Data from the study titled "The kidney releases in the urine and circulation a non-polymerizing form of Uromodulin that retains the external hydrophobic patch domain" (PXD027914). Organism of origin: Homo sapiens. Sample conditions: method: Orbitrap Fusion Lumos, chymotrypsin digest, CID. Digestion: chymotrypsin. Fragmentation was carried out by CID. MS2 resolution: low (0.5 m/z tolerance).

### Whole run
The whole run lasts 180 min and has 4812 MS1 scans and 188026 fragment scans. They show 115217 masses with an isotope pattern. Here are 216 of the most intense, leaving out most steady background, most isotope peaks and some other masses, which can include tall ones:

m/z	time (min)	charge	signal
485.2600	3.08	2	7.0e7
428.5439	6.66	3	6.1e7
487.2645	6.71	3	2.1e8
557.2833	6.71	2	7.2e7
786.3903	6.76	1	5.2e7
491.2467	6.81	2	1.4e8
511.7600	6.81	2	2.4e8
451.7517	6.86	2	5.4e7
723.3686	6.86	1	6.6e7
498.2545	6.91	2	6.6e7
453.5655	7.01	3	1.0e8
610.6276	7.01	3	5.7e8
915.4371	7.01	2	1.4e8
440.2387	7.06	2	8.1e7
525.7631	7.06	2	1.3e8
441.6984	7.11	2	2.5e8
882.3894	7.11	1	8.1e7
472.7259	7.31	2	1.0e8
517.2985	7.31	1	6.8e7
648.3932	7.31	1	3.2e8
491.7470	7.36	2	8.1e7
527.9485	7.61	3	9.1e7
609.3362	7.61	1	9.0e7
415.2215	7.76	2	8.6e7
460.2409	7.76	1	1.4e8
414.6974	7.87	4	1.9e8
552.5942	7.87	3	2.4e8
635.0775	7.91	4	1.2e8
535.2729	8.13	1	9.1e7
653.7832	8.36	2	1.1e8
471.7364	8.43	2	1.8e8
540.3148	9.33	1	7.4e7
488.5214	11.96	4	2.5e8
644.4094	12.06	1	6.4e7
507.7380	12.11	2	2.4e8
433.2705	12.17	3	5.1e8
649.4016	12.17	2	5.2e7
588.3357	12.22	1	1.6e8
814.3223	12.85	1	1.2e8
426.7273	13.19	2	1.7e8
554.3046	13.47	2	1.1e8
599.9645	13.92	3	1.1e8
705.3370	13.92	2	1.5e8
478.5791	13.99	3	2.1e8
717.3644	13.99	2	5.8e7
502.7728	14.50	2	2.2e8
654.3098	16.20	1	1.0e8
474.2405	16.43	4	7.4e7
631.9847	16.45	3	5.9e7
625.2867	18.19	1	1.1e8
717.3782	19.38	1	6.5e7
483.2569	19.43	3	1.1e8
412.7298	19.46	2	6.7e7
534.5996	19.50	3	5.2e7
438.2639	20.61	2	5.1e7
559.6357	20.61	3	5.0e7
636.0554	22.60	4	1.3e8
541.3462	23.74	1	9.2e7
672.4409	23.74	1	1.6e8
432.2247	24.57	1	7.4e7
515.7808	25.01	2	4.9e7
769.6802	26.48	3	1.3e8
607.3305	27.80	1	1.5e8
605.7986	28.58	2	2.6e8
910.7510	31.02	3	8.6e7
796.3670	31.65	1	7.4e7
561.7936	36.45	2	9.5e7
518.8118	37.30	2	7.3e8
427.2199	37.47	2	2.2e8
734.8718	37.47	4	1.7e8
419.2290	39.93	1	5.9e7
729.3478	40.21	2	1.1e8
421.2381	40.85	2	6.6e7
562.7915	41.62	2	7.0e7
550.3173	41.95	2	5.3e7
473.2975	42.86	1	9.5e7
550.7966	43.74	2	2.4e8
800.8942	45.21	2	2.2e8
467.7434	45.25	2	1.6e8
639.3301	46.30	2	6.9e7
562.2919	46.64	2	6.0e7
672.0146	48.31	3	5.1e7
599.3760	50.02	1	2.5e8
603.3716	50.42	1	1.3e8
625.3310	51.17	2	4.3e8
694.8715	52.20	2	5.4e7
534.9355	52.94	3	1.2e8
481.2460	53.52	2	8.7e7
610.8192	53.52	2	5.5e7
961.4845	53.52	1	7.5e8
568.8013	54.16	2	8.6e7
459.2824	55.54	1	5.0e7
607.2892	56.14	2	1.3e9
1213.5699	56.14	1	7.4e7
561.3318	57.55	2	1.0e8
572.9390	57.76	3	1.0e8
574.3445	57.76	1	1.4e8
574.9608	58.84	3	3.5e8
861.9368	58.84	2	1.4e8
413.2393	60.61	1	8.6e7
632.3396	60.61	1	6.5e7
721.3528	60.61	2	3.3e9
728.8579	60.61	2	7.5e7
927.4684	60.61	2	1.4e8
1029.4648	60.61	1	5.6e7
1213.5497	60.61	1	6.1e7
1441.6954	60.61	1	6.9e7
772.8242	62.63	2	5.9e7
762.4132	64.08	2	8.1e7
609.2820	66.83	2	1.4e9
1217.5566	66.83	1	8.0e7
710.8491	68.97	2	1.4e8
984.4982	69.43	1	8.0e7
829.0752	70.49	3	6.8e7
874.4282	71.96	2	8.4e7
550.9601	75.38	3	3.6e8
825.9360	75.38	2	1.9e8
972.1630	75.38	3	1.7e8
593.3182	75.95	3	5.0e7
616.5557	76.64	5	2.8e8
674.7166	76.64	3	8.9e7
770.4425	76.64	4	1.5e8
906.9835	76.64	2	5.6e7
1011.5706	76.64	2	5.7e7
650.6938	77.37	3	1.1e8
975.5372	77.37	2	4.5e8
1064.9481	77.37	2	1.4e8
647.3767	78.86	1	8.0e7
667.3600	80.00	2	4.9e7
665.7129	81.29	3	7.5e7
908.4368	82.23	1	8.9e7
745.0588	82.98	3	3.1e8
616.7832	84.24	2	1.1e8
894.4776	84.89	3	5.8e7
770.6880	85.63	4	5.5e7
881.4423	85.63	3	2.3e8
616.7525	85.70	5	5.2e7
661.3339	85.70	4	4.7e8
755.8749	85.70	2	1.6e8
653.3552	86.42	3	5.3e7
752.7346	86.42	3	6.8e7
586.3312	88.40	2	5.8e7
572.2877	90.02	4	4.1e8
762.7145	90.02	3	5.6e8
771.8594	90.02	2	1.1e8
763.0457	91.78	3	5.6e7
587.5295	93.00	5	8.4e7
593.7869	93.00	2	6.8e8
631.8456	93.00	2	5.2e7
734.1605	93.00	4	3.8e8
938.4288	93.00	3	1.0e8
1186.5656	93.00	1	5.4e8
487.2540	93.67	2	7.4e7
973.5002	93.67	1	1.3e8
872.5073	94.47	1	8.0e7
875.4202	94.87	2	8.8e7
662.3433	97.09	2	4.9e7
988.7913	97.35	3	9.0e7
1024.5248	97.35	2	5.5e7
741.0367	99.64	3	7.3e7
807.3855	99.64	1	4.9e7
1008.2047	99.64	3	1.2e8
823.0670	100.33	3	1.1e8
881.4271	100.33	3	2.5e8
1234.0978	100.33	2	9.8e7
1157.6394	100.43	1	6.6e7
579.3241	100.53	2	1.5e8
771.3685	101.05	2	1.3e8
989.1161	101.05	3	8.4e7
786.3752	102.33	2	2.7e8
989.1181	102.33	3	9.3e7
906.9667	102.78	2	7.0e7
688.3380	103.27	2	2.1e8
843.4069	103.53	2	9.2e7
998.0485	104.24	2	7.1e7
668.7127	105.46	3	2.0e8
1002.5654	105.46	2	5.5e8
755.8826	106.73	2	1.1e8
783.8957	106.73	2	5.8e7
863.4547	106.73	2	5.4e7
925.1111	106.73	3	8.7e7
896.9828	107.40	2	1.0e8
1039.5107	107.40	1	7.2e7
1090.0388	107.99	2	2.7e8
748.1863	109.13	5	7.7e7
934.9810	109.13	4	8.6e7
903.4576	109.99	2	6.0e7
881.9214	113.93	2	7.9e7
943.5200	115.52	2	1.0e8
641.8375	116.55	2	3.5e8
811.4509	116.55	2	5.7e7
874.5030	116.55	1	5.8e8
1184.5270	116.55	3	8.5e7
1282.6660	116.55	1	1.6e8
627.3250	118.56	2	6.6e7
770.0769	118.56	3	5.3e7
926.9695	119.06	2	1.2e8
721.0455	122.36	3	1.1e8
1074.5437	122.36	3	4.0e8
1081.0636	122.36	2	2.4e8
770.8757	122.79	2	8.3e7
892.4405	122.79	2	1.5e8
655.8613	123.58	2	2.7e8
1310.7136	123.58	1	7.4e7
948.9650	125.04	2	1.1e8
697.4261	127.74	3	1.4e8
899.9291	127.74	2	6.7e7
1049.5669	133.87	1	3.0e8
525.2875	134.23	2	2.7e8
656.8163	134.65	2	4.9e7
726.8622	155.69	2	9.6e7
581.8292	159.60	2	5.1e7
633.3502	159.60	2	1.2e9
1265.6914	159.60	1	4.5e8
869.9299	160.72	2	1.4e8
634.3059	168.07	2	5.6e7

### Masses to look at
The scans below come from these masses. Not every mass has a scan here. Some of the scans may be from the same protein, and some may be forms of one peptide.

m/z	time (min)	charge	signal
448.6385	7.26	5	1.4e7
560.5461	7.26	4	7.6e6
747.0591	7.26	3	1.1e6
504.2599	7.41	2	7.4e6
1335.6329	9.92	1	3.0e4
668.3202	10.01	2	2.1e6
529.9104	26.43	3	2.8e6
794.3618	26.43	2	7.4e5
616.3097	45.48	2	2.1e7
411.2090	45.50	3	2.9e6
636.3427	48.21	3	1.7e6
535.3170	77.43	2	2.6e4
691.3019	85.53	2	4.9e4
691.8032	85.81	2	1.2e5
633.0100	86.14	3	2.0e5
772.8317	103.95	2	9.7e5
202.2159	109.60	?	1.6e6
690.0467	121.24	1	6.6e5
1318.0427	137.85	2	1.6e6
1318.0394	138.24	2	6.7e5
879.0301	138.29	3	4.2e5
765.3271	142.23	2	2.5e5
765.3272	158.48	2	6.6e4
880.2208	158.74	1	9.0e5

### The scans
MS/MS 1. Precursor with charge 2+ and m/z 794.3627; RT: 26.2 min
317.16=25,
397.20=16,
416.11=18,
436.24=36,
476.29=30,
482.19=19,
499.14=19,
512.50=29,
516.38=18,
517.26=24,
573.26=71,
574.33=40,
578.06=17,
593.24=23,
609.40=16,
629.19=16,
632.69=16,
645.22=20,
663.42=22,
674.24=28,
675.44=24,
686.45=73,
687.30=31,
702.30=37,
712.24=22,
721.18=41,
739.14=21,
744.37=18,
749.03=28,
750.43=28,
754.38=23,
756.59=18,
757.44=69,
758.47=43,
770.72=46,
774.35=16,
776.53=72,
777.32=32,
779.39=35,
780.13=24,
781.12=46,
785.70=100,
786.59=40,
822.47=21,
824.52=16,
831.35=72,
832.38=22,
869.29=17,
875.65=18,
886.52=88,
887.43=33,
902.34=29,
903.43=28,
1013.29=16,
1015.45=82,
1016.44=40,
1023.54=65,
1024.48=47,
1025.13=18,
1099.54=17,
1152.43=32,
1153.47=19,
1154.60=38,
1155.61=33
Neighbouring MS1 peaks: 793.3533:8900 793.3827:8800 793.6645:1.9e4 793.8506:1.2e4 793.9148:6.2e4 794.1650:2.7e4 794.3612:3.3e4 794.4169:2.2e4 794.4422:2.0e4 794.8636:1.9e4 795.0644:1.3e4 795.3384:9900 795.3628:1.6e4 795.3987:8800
Proposed peptides: {"SC[Carbamidomethyl]SVMHEALHNRF": "99%"}
From: Immunoglobulin heavy constant gamma 3 (IGHG3, P01860)
Fragment annotation:
ion	m/z
b3-18	317.16
y3	436.24
y8^2+	512.50
y4	573.26
y9^2+	578.06
y5	686.45
y5 13C	687.30
b6	702.30
y6	757.44
y6 13C	758.47
p-18^2+	785.70
b7	831.35
b7 13C	832.38
y7	886.52
y7 13C	887.43
b8	902.34
b9	1015.45
b9 13C	1016.44
y8	1023.54
y8 13C	1024.48
b10	1152.43
b10 13C	1153.47
y9	1154.60
y9 13C	1155.61

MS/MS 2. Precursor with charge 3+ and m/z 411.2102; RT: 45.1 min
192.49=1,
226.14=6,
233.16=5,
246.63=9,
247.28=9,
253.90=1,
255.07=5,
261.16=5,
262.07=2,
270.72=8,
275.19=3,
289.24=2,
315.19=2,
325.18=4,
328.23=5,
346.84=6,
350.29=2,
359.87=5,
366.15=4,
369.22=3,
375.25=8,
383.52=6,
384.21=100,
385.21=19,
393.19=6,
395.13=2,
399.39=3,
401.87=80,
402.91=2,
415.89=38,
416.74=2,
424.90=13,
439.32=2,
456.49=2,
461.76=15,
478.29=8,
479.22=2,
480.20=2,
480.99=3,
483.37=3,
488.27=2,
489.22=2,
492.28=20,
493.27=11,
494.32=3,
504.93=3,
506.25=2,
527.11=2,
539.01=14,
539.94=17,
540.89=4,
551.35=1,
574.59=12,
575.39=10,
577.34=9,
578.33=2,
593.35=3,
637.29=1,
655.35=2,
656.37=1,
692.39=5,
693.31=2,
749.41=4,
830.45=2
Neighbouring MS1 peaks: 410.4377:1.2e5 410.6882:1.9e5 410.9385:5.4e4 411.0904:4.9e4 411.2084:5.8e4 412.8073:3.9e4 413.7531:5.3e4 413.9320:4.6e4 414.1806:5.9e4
Proposed peptides: {"KWYVDGVEVH": "99%"}
From: Immunoglobulin heavy constant gamma 3 (IGHG3, P01860)
Fragment annotation:
ion	m/z
y5^2+	270.72
b2	315.19
y6^2+	328.23
b5^2+	346.84
b6^2+	375.25
y3	384.21
y3 13C	385.21
b7-18^2+	415.89
b7^2+	424.90
b3	478.29
b3 13C	479.22
y4	483.37
b9^2+	539.01
b4	577.34
b4 13C	578.33
y6	655.35
b5	692.39
b5 13C	693.31
b6	749.41

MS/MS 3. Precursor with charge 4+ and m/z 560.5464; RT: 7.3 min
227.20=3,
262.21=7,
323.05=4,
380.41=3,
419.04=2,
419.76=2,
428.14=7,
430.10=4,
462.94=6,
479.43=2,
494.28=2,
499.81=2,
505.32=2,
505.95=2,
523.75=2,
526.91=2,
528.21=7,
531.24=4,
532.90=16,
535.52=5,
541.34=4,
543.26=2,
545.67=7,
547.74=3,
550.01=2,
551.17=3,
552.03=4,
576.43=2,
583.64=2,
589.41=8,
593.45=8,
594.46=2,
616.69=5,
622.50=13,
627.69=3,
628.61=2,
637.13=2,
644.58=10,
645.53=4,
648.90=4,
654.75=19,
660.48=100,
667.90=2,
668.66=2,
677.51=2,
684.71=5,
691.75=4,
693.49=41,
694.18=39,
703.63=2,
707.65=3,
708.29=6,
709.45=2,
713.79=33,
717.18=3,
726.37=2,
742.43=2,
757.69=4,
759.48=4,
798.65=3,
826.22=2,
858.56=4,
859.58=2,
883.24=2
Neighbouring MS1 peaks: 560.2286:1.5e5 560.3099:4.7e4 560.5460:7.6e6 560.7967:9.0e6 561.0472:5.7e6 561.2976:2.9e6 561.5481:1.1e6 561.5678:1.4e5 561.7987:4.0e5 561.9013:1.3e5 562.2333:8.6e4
Proposed peptides: {"TC[Carbamidomethyl]NVNHKPSNTKVDKRVEL": "99%"}
From: Immunoglobulin heavy constant gamma 3 (IGHG3, P01860)
Fragment annotation:
ion	m/z
b2	262.21
b14^3+	532.90
b5	589.41
y16^3+	622.50
y5	644.58
y5 13C	645.53
y17^3+ or b17^3+	660.48
y12^2+	693.49
y18^3+	713.79
y13^2+	757.69
y6	759.48
b14^2+	798.65
y7	858.56
y7 13C	859.58

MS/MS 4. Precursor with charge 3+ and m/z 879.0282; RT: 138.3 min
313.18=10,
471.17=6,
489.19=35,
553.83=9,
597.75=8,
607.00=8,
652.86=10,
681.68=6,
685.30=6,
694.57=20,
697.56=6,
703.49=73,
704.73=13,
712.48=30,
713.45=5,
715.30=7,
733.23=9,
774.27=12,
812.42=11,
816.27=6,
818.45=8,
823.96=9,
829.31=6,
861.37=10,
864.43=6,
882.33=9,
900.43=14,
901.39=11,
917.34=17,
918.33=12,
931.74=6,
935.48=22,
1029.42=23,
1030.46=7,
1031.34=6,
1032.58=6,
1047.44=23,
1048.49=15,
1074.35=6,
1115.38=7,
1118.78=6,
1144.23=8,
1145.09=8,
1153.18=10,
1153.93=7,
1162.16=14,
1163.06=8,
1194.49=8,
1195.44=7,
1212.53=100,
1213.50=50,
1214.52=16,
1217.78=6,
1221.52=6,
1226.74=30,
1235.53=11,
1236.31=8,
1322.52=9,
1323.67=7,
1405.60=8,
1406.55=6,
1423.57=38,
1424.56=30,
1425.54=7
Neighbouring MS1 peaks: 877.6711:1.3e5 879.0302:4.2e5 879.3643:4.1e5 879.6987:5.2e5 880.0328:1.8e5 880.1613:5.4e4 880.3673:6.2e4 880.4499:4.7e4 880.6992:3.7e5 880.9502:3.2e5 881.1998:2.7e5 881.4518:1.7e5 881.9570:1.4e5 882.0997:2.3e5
Proposed peptides: {"ESSGQPENNYN[Deamidated]TTPPMLDSDGSFF": "65%", "ESSGQPENN[Deamidated]YNTTPPMLDSDGSFF": "20%"}
Positional isomers that this scan does not fully resolve.
From: Immunoglobulin heavy constant gamma 3 (IGHG3, P01860)
Fragment annotation (first sequence):
ion	m/z
y2	313.18
b5-18	471.17
b5	489.19
b10^2+	553.83
b12-18^2+	652.86
b13-18^2+	703.49
b13^2+	712.48
b7	715.30
y7	774.27
b8-17	812.42
b8	829.31
b17^2+	931.74
y10	1115.38
b21^2+	1118.78
b22-18^2+	1153.18
b22^2+	1162.16
y11-18	1194.49
y11-18 13C	1195.44
y11	1212.53
y11 13C	1213.50
b11	1221.52
b23-18^2+	1226.74
b23^2+	1235.53
b12	1322.52
b12 13C	1323.67
b13-18	1405.60
b13	1423.57
b13 13C	1424.56

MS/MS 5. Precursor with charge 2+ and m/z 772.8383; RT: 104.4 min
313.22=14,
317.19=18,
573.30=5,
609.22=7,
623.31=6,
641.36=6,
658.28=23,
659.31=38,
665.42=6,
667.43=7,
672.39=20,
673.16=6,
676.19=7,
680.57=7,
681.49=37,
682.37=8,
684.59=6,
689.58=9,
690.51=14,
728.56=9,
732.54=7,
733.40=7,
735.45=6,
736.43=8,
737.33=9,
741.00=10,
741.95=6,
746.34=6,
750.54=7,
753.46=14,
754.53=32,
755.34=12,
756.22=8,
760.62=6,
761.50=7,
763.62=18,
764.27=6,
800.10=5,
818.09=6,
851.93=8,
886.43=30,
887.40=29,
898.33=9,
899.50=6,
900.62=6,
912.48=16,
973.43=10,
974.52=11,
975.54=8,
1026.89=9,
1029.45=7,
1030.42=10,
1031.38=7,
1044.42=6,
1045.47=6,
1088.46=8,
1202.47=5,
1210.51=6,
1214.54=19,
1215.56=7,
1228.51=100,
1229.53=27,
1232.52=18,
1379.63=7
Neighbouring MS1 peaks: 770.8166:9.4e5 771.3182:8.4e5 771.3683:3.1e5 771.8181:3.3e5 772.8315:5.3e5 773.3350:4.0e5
Proposed peptides: {"NTTPPM[Oxidation]LDSDGSFF": "90%"}
From: Immunoglobulin heavy constant gamma 3 (IGHG3, P01860)
Fragment annotation:
ion	m/z
y2	313.22
b3	317.19
b6	658.28
y6	659.31
b7-18	753.46
p-18^2+	763.62
b8	886.43
y8	887.40
b9	973.43
b10	1088.46
y11-18	1210.51
b12-18	1214.54
y11	1228.51
y11 13C	1229.53
b12	1232.52
b13	1379.63

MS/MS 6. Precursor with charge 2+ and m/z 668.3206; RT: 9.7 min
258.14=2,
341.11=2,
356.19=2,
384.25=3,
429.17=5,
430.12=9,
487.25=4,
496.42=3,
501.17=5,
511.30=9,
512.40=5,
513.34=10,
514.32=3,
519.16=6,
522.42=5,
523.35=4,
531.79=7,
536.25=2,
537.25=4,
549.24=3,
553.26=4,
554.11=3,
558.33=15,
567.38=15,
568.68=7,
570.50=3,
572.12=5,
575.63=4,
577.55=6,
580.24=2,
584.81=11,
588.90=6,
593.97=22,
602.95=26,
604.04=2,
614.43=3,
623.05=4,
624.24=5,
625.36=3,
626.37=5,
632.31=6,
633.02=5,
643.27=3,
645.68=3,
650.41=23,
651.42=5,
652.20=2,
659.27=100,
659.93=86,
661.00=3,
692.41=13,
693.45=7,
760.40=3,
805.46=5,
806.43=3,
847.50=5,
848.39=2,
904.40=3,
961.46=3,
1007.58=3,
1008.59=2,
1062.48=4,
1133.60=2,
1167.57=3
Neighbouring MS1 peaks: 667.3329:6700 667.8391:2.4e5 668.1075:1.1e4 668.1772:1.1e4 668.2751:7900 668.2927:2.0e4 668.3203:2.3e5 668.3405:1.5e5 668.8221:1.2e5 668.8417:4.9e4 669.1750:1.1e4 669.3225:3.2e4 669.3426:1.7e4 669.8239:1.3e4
Proposed peptides: {"APC[Carbamidomethyl]SRSTSGGTAAL": "99%"}
From: Immunoglobulin heavy constant gamma 3 (IGHG3, P01860)
Fragment annotation:
ion	m/z
y7-18 or b12-18^2+	558.33
b12^2+	567.38
b5	572.12
b13-18^2+	593.97
b13^2+	602.95
b7	760.40
b8	847.50
b8 13C	848.39
b9	904.40
b10	961.46
y11	1007.58
b11	1062.48
b12	1133.60
y12	1167.57

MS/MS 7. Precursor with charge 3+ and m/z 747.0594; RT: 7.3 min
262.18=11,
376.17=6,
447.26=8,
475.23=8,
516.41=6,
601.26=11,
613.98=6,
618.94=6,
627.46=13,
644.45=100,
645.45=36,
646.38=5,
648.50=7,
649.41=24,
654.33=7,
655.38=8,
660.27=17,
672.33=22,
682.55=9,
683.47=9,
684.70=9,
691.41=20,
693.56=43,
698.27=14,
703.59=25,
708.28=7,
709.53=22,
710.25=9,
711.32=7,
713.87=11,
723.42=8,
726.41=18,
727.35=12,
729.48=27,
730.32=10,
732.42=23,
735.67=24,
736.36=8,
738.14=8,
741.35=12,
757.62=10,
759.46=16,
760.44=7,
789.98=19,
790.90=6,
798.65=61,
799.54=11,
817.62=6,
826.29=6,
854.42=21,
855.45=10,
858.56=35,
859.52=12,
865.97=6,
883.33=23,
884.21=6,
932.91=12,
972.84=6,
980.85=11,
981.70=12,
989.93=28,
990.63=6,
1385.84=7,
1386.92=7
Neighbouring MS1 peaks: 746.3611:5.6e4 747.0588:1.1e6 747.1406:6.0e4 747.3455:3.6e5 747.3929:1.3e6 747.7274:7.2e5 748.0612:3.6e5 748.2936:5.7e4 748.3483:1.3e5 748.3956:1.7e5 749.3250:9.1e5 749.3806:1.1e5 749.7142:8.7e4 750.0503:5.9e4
The same neutral mass as scan 3, in a different charge state and at about the same time. The peaks in common include scan 3's b2, b14^2+, y5, y6, y7, y12^2+ and y13^2+.
Proposed peptides: {"TC[Carbamidomethyl]NVNHKPSNTKVDKRVEL": "99%"}
From: Immunoglobulin heavy constant gamma 3 (IGHG3, P01860)
Fragment annotation:
ion	m/z
b2	262.18
b3	376.17
a4	447.26
b4	475.23
y4	516.41
y10^2+	601.26
b11^2+ or y5-17	627.46
y5	644.45
y5 13C	645.45
b12-18^2+	682.55
b12^2+	691.41
y12^2+	693.56
b18^3+	703.59
b6-18	708.28
b6	726.41
y13^2+	757.62
y6	759.46
y6 13C	760.44
b14^2+	798.65
b7	854.42
b7 13C	855.45
y7	858.56
y7 13C	859.52
y15^2+	883.33
y16^2+	932.91
b17^2+ or y17^2+	989.93
y12	1385.84
y12 13C	1386.92

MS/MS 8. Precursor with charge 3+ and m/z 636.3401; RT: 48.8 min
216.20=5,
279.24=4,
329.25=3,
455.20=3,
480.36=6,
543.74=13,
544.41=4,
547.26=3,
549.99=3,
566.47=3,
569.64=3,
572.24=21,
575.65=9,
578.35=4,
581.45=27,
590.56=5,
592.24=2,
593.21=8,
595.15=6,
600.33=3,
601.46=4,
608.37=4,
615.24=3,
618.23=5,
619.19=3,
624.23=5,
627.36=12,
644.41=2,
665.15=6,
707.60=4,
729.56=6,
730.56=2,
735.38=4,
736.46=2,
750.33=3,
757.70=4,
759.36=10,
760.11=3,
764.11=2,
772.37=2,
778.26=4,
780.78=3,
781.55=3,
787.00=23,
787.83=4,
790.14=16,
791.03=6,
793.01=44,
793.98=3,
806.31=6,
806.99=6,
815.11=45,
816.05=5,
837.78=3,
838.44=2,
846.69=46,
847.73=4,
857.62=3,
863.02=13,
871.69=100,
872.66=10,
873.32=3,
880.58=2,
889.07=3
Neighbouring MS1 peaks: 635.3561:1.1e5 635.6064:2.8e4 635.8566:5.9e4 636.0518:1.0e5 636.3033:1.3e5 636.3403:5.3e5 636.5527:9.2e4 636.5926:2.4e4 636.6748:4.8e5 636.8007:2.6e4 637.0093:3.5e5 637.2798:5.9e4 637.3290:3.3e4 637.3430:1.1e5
Proposed peptides: {"SKLTVDKSRWQQGNIF": "90%"}
From: Immunoglobulin heavy constant gamma 3 (IGHG3, P01860)
Fragment annotation:
ion	m/z
b2	216.20
y2	279.24
b3	329.25
b14^3+	543.74
b15-18^3+ or b15-17^3+	575.65
y5	578.35
b15^3+	581.45
b6-17	627.36
b6	644.41
b7	772.37
y13^2+	790.14
b14^2+	815.11
y14^2+	846.69
b15^2+	871.69

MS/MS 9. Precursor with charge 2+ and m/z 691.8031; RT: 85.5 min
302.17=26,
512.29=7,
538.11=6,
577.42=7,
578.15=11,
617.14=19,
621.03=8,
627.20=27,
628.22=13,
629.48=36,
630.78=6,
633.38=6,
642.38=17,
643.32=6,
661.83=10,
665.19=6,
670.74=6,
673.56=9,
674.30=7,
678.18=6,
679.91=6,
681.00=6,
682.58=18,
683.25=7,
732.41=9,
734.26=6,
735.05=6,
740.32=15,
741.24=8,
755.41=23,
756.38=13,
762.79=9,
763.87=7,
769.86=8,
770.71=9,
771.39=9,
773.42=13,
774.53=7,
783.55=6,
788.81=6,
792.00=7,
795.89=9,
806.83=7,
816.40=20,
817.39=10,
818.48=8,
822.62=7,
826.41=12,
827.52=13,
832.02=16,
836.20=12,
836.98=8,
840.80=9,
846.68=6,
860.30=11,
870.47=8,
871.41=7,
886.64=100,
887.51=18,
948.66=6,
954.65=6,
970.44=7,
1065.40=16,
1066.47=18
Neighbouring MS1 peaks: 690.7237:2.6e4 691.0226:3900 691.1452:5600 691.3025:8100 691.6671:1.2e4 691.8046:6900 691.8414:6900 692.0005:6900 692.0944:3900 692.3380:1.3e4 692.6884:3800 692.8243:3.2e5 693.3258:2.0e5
Proposed peptides: {"NTTPPMLDSDGSF isolated at M+1": "90%"}
From: Immunoglobulin heavy constant gamma 3 (IGHG3, P01860)
Fragment annotation:
ion	m/z
y5	512.29
y6	627.20
y6 13C	628.22
b6	642.38
b6 13C	643.32
p-18^2+	682.58
y7	740.32
y7 13C	741.24
b7	755.41
b7 13C	756.38
b8	870.47
y10	1065.40

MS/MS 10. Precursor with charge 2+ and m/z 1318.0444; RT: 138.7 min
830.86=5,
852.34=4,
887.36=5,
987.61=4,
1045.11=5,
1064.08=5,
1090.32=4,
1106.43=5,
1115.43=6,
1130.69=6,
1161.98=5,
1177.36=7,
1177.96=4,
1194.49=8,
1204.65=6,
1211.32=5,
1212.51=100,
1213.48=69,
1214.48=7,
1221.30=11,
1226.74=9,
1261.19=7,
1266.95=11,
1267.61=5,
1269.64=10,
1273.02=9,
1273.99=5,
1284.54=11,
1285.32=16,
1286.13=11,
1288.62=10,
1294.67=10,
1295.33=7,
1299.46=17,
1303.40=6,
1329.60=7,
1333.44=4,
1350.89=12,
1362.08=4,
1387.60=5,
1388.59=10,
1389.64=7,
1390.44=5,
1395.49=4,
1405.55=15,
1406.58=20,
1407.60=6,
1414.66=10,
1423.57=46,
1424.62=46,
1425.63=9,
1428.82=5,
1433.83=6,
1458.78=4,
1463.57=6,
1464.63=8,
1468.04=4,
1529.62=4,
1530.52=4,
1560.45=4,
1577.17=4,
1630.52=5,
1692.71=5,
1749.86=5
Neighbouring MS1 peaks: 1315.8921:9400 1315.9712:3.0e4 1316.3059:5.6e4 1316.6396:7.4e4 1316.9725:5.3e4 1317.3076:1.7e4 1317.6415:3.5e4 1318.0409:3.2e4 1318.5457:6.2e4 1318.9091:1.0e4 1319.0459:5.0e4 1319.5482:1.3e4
Proposed peptides: {"ESSGQPENNYN[Deamidated]TTPPMLDSDGSFF": "85%"}
From: Immunoglobulin heavy constant gamma 3 (IGHG3, P01860)
Fragment annotation:
ion	m/z
y8	887.36
b10	1106.43
y10	1115.43
y11-18	1194.49
y11	1212.51
y11 13C	1213.48
b11	1221.30
b13-18	1405.55
b13-17	1406.58
b13-17 13C	1407.60
y13	1414.66
b13	1423.57
b13 13C	1424.62
y14	1529.62
y14 13C	1530.52
y15	1692.71

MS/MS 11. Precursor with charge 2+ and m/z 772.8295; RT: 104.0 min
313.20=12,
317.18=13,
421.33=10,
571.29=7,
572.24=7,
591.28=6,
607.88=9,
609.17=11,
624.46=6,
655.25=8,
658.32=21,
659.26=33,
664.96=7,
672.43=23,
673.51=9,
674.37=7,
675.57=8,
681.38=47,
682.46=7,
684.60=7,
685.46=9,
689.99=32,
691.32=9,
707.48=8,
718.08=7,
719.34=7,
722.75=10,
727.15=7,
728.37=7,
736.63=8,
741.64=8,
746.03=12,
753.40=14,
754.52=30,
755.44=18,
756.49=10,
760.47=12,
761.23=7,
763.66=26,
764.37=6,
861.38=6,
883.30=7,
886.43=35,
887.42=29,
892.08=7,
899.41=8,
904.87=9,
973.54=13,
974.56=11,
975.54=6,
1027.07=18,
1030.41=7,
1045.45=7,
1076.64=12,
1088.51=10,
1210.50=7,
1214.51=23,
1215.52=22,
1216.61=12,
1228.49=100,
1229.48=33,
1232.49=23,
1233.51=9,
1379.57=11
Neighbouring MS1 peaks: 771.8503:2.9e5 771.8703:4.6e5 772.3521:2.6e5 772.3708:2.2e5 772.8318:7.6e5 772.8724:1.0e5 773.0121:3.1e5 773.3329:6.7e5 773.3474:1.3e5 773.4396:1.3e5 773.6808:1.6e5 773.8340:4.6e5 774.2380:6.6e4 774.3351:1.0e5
Same precursor as scan 5 and at about the same time. Shared peaks include scan 5's b9, b10, b12, b13, y2, y6, y8 and y11.
Proposed peptides: {"NTTPPM[Oxidation]LDSDGSFF": "98%"}
From: Immunoglobulin heavy constant gamma 3 (IGHG3, P01860)
Fragment annotation:
ion	m/z
y2	313.20
b3	317.18
y5	572.24
b6	658.32
y6	659.26
b7-18	753.40
p-18^2+	763.66
b8	886.43
y8	887.42
b9	973.54
b10	1088.51
y11-18	1210.50
b12-18	1214.51
y11	1228.49
y11 13C	1229.48
b12	1232.49
b12 13C	1233.51
b13	1379.57

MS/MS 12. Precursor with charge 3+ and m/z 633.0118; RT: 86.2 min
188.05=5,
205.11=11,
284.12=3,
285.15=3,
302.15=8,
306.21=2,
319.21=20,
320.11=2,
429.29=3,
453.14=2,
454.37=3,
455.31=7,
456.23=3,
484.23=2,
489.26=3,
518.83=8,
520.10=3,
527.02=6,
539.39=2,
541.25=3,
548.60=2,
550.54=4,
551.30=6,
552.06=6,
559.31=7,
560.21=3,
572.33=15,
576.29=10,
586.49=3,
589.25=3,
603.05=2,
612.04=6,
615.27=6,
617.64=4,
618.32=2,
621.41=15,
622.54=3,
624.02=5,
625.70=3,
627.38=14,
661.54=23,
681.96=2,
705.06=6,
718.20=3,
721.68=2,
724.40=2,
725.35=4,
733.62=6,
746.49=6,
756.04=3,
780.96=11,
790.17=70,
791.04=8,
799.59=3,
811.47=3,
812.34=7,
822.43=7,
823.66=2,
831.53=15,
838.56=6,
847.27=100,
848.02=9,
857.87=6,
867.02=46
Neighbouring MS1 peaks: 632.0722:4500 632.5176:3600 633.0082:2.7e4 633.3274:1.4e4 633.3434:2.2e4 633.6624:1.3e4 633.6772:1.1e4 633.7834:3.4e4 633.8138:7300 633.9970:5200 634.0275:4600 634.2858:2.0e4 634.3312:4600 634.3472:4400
Proposed peptides: {"VRQAPGKGLEWVSGINW": "90%"}
From: Immunoglobulin heavy variable 3-20 (IGHV3-20, A0A0C4DH32)
Fragment annotation:
ion	m/z
y1	205.11
y2-17	302.15
y2	319.21
b4	455.31
b4 13C	456.23
y4	489.26
b10^2+	518.83
y5	576.29
p-18^3+	627.38
b12^2+	661.54
b15-18^2+	780.96
b15^2+	790.17
b16^2+	847.27

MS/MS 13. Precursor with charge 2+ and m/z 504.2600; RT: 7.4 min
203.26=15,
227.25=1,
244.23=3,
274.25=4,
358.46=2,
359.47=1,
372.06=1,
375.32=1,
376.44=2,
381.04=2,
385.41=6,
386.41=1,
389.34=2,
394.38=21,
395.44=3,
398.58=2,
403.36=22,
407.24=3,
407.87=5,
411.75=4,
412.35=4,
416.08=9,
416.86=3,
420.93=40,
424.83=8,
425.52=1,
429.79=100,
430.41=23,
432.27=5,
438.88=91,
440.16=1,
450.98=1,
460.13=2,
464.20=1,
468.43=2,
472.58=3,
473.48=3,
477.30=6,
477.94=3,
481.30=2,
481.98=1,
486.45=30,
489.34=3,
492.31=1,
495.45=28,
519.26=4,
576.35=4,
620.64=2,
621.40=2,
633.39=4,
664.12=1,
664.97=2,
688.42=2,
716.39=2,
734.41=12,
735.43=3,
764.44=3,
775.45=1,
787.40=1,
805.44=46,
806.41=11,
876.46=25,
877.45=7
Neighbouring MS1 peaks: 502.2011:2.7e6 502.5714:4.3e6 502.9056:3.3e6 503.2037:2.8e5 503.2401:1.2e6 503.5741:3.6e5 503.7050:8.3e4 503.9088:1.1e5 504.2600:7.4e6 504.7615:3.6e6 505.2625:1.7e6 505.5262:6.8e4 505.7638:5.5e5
Relative to scan 6, this peptide measures about 328.12 Da lighter. Shifted by that mass: scan 6's b5 to 244.23 (b2 here), b8 to 519.26 (b5 here), b10 to 633.39 (b7 here), b11 to 734.41 (b8 here), b12 to 805.44 (b9 here).
Proposed peptides: {"SRSTSGGTAAL": "99%"}
From: Immunoglobulin heavy constant gamma 3 (IGHG3, P01860)
Fragment annotation:
ion	m/z
y2	203.26
b2	244.23
y3	274.25
b9-18^2+	394.38
b9^2+	403.36
b10^2+	438.88
y6	489.34
p-18^2+	495.45
b5	519.26
b7	633.39
b8	734.41
b8 13C	735.43
y9	764.44
b9	805.44
b9 13C	806.41
b10	876.46
b10 13C	877.45

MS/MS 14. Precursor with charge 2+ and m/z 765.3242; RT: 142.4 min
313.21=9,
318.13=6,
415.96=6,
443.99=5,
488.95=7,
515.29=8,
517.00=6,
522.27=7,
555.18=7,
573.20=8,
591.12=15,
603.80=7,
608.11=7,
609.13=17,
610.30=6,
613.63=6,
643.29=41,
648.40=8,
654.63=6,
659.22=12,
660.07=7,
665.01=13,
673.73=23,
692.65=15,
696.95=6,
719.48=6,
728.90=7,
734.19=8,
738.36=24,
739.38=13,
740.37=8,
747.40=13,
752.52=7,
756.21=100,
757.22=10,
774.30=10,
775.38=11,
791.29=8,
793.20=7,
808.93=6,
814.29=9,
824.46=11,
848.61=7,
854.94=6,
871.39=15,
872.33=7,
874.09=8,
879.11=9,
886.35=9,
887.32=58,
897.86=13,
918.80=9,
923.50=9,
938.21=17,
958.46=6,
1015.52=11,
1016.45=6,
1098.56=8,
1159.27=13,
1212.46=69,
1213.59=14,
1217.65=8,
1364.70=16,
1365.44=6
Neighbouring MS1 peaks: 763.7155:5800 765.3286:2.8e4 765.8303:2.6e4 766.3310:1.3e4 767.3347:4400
Relative to scan 10, this peptide measures about 1105.44 Da lighter. Recurring here: that scan's y8 and y11. Moved by the same mass: that scan's b13 to 318.13 (b3 here).
Proposed peptides: {"N[Deamidated]TTPPMLDSDGSFF": "95%"}
From: Immunoglobulin heavy constant gamma 3 (IGHG3, P01860)
Fragment annotation:
ion	m/z
y2	313.21
b3	318.13
y5-17	555.18
b6	643.29
y6	659.22
b7-18	738.36
b7-18 13C	739.38
p-18^2+	756.21
y7	774.30
b8	871.39
b8 13C	872.33
y8	887.32
b9	958.46
y11	1212.46
y11 13C	1213.59

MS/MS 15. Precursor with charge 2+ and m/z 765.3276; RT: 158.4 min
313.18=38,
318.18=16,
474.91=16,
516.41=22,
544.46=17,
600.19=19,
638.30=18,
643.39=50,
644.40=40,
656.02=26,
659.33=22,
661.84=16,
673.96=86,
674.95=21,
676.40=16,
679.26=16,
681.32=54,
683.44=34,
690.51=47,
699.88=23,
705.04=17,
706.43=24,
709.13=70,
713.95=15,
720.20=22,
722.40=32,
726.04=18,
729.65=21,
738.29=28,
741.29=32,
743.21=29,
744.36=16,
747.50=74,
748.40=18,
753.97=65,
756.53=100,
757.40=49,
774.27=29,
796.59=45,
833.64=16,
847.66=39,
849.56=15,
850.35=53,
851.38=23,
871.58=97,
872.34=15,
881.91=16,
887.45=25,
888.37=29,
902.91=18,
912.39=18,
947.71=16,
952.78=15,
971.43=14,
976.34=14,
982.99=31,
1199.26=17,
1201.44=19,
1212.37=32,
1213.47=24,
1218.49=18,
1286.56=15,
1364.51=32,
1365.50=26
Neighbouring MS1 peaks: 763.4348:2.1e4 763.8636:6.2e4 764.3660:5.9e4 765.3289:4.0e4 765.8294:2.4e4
The same precursor as scan 14, but 16 min later. Shared peaks include that scan's b3, b6, b8, y2, y6, y7, y8 and y11.
Proposed peptides: {"N[Deamidated]TTPPMLDSDGSFF": "85%"}
From: Immunoglobulin heavy constant gamma 3 (IGHG3, P01860)
Fragment annotation:
ion	m/z
y2	313.18
b3	318.18
b6	643.39
y6	659.33
b7-18	738.29
p-18^2+	756.53
y7	774.27
b8	871.58
y8	887.45
y11	1212.37
y11 13C	1213.47
b13	1364.51
b13 13C	1365.50

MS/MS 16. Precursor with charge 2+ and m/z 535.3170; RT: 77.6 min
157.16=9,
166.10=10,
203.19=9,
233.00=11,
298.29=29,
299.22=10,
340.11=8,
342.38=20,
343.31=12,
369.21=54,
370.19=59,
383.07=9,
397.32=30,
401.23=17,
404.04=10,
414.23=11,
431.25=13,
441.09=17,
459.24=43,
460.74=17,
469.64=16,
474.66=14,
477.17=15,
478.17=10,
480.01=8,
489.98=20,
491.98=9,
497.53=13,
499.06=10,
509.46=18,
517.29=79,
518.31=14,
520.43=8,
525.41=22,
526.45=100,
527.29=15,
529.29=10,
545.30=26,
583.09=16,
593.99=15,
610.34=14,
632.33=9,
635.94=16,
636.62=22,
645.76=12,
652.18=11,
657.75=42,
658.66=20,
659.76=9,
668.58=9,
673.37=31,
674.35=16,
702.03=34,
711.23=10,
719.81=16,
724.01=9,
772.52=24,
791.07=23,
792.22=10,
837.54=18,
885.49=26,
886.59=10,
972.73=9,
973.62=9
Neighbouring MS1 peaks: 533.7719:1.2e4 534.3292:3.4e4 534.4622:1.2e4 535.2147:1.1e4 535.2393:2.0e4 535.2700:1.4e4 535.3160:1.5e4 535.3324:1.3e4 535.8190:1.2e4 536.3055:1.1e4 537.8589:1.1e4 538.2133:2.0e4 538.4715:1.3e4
Proposed peptides: {"PSLVKPSQTL": "99%"}
Fragment annotation:
ion	m/z
a2	157.16
b3	298.29
a4	369.21
b4	397.32
y4-17	431.25
b5	525.41
p-18^2+	526.45
y5	545.30
y6	673.37
y6 13C	674.35
y7	772.52
b8	837.54
y8	885.49
y8 13C	886.59
y9	972.73

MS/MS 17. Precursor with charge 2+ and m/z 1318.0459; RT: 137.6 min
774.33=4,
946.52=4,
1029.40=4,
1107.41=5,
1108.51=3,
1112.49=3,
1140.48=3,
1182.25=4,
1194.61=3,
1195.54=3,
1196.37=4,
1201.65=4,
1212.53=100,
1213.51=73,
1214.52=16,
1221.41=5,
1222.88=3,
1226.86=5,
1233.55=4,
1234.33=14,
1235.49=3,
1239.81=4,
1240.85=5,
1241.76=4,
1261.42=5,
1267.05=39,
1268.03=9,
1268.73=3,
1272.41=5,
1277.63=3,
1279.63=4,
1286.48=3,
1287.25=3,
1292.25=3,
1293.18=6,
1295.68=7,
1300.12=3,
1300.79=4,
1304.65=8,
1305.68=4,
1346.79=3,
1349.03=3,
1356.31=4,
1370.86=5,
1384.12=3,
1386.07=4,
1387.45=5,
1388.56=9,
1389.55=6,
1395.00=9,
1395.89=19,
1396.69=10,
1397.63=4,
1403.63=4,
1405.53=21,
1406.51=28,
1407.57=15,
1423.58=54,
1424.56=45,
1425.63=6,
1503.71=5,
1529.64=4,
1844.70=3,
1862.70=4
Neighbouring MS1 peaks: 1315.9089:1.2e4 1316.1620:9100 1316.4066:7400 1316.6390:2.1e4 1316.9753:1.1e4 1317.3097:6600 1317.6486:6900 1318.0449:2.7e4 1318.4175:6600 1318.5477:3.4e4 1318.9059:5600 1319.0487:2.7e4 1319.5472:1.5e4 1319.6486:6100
Proposed peptides: {"ESSGQPENN[Deamidated]YNTTPPMLDSDGSFF": "20%", "ESSGQPEN[Deamidated]NYNTTPPMLDSDGSFF": "15%", "ESSGQ[Deamidated]PENNYNTTPPMLDSDGSFF": "10%", "ESSGQPENNYN[Deamidated]TTPPMLDSDGSFF": "10%"}
Positional isomers that this scan does not fully resolve.
From: Immunoglobulin heavy constant gamma 3 (IGHG3, P01860), if the peptide is right
Fragment annotation (first sequence):
ion	m/z
y7	774.33
b10	1107.41
b10 13C	1108.51
y11-18	1194.61
y11-18 13C	1195.54
y11	1212.53
y11 13C	1213.51
b11	1221.41
y12-18	1295.68
b12-18	1304.65
b12-18 13C	1305.68
b13-18	1405.53
b13-17	1406.51
b13-17 13C	1407.57
b13	1423.58
b13 13C	1424.56
b14-17	1503.71
b17-17	1844.70

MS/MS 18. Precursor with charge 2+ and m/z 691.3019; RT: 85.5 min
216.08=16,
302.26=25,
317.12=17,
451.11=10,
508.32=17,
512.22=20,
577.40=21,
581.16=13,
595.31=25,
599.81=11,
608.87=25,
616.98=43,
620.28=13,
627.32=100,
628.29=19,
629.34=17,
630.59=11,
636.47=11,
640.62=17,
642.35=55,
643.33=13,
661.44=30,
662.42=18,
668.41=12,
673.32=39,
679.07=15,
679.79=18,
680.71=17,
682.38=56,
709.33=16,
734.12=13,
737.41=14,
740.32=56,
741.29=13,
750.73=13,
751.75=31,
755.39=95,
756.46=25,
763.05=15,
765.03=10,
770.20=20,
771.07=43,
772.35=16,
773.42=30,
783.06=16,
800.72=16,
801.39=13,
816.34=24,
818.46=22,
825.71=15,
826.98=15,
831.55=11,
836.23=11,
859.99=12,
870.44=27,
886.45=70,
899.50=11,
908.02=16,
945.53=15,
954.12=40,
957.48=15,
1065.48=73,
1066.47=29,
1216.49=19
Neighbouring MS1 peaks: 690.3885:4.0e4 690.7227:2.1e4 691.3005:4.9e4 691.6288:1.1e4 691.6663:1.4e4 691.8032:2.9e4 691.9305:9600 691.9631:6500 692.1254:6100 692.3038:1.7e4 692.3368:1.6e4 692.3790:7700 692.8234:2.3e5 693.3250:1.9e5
Relative to scan 11, this peptide measures about 163.06 Da lighter. Shared peaks include scan 11's b3. Moved by the same mass: scan 11's b13 to 1216.49 (b12 here), y11 to 1065.48 (y10 here).
Proposed peptides: {"NTTPPMLDSDGSF": "99%"}
From: Immunoglobulin heavy constant gamma 3 (IGHG3, P01860)
Fragment annotation:
ion	m/z
b2	216.08
b3	317.12
y5	512.22
y6	627.32
y6 13C	628.29
b6	642.35
b6 13C	643.33
p-18^2+	682.38
b7-18	737.41
y7	740.32
y7 13C	741.29
b7	755.39
b7 13C	756.46
b8	870.44
b9	957.48
y10	1065.48
y10 13C	1066.47
b12	1216.49

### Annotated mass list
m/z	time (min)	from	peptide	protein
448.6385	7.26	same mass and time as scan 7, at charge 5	TC[Carbamidomethyl]NVNHKPSNTKVDKRVEL	IGHG3
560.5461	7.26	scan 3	TC[Carbamidomethyl]NVNHKPSNTKVDKRVEL	IGHG3
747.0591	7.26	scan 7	TC[Carbamidomethyl]NVNHKPSNTKVDKRVEL	IGHG3
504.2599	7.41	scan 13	SRSTSGGTAAL	IGHG3
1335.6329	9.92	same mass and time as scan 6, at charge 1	APC[Carbamidomethyl]SRSTSGGTAAL	IGHG3
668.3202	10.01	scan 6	APC[Carbamidomethyl]SRSTSGGTAAL	IGHG3
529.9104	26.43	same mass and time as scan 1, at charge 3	SC[Carbamidomethyl]SVMHEALHNRF	IGHG3
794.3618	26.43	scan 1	SC[Carbamidomethyl]SVMHEALHNRF	IGHG3
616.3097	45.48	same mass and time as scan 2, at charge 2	KWYVDGVEVH	IGHG3
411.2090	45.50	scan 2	KWYVDGVEVH	IGHG3
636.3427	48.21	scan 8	SKLTVDKSRWQQGNIF	IGHG3
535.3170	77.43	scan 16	PSLVKPSQTL	-
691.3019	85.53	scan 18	NTTPPMLDSDGSF	IGHG3
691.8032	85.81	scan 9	NTTPPMLDSDGSF isolated at M+1	IGHG3
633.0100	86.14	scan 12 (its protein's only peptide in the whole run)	VRQAPGKGLEWVSGINW	IGHV3-20 (rests on one peptide)
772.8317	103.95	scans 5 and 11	NTTPPM[Oxidation]LDSDGSFF	IGHG3
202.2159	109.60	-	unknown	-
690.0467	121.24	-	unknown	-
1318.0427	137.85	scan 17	ESSGQPENN[Deamidated]YNTTPPMLDSDGSFF (only a guess)	IGHG3, if the peptide is right
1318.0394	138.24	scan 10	ESSGQPENNYN[Deamidated]TTPPMLDSDGSFF	IGHG3
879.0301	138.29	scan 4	ESSGQPENNYN[Deamidated]TTPPMLDSDGSFF (site uncertain)	IGHG3
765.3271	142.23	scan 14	N[Deamidated]TTPPMLDSDGSFF	IGHG3
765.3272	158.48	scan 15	N[Deamidated]TTPPMLDSDGSFF	IGHG3
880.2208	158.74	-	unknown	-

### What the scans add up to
- Scans 1, 2, 3, 4, 5, 6, 7, 8, 9, 10, 11, 13, 14, 15 and 18: 9 peptides of Immunoglobulin heavy constant gamma 3 (IGHG3, P01860). These scans cover residues 12-25, 82-100, 206-215, 312-335 and 338-366 of its 446 residues. Scan 17 may belong here too.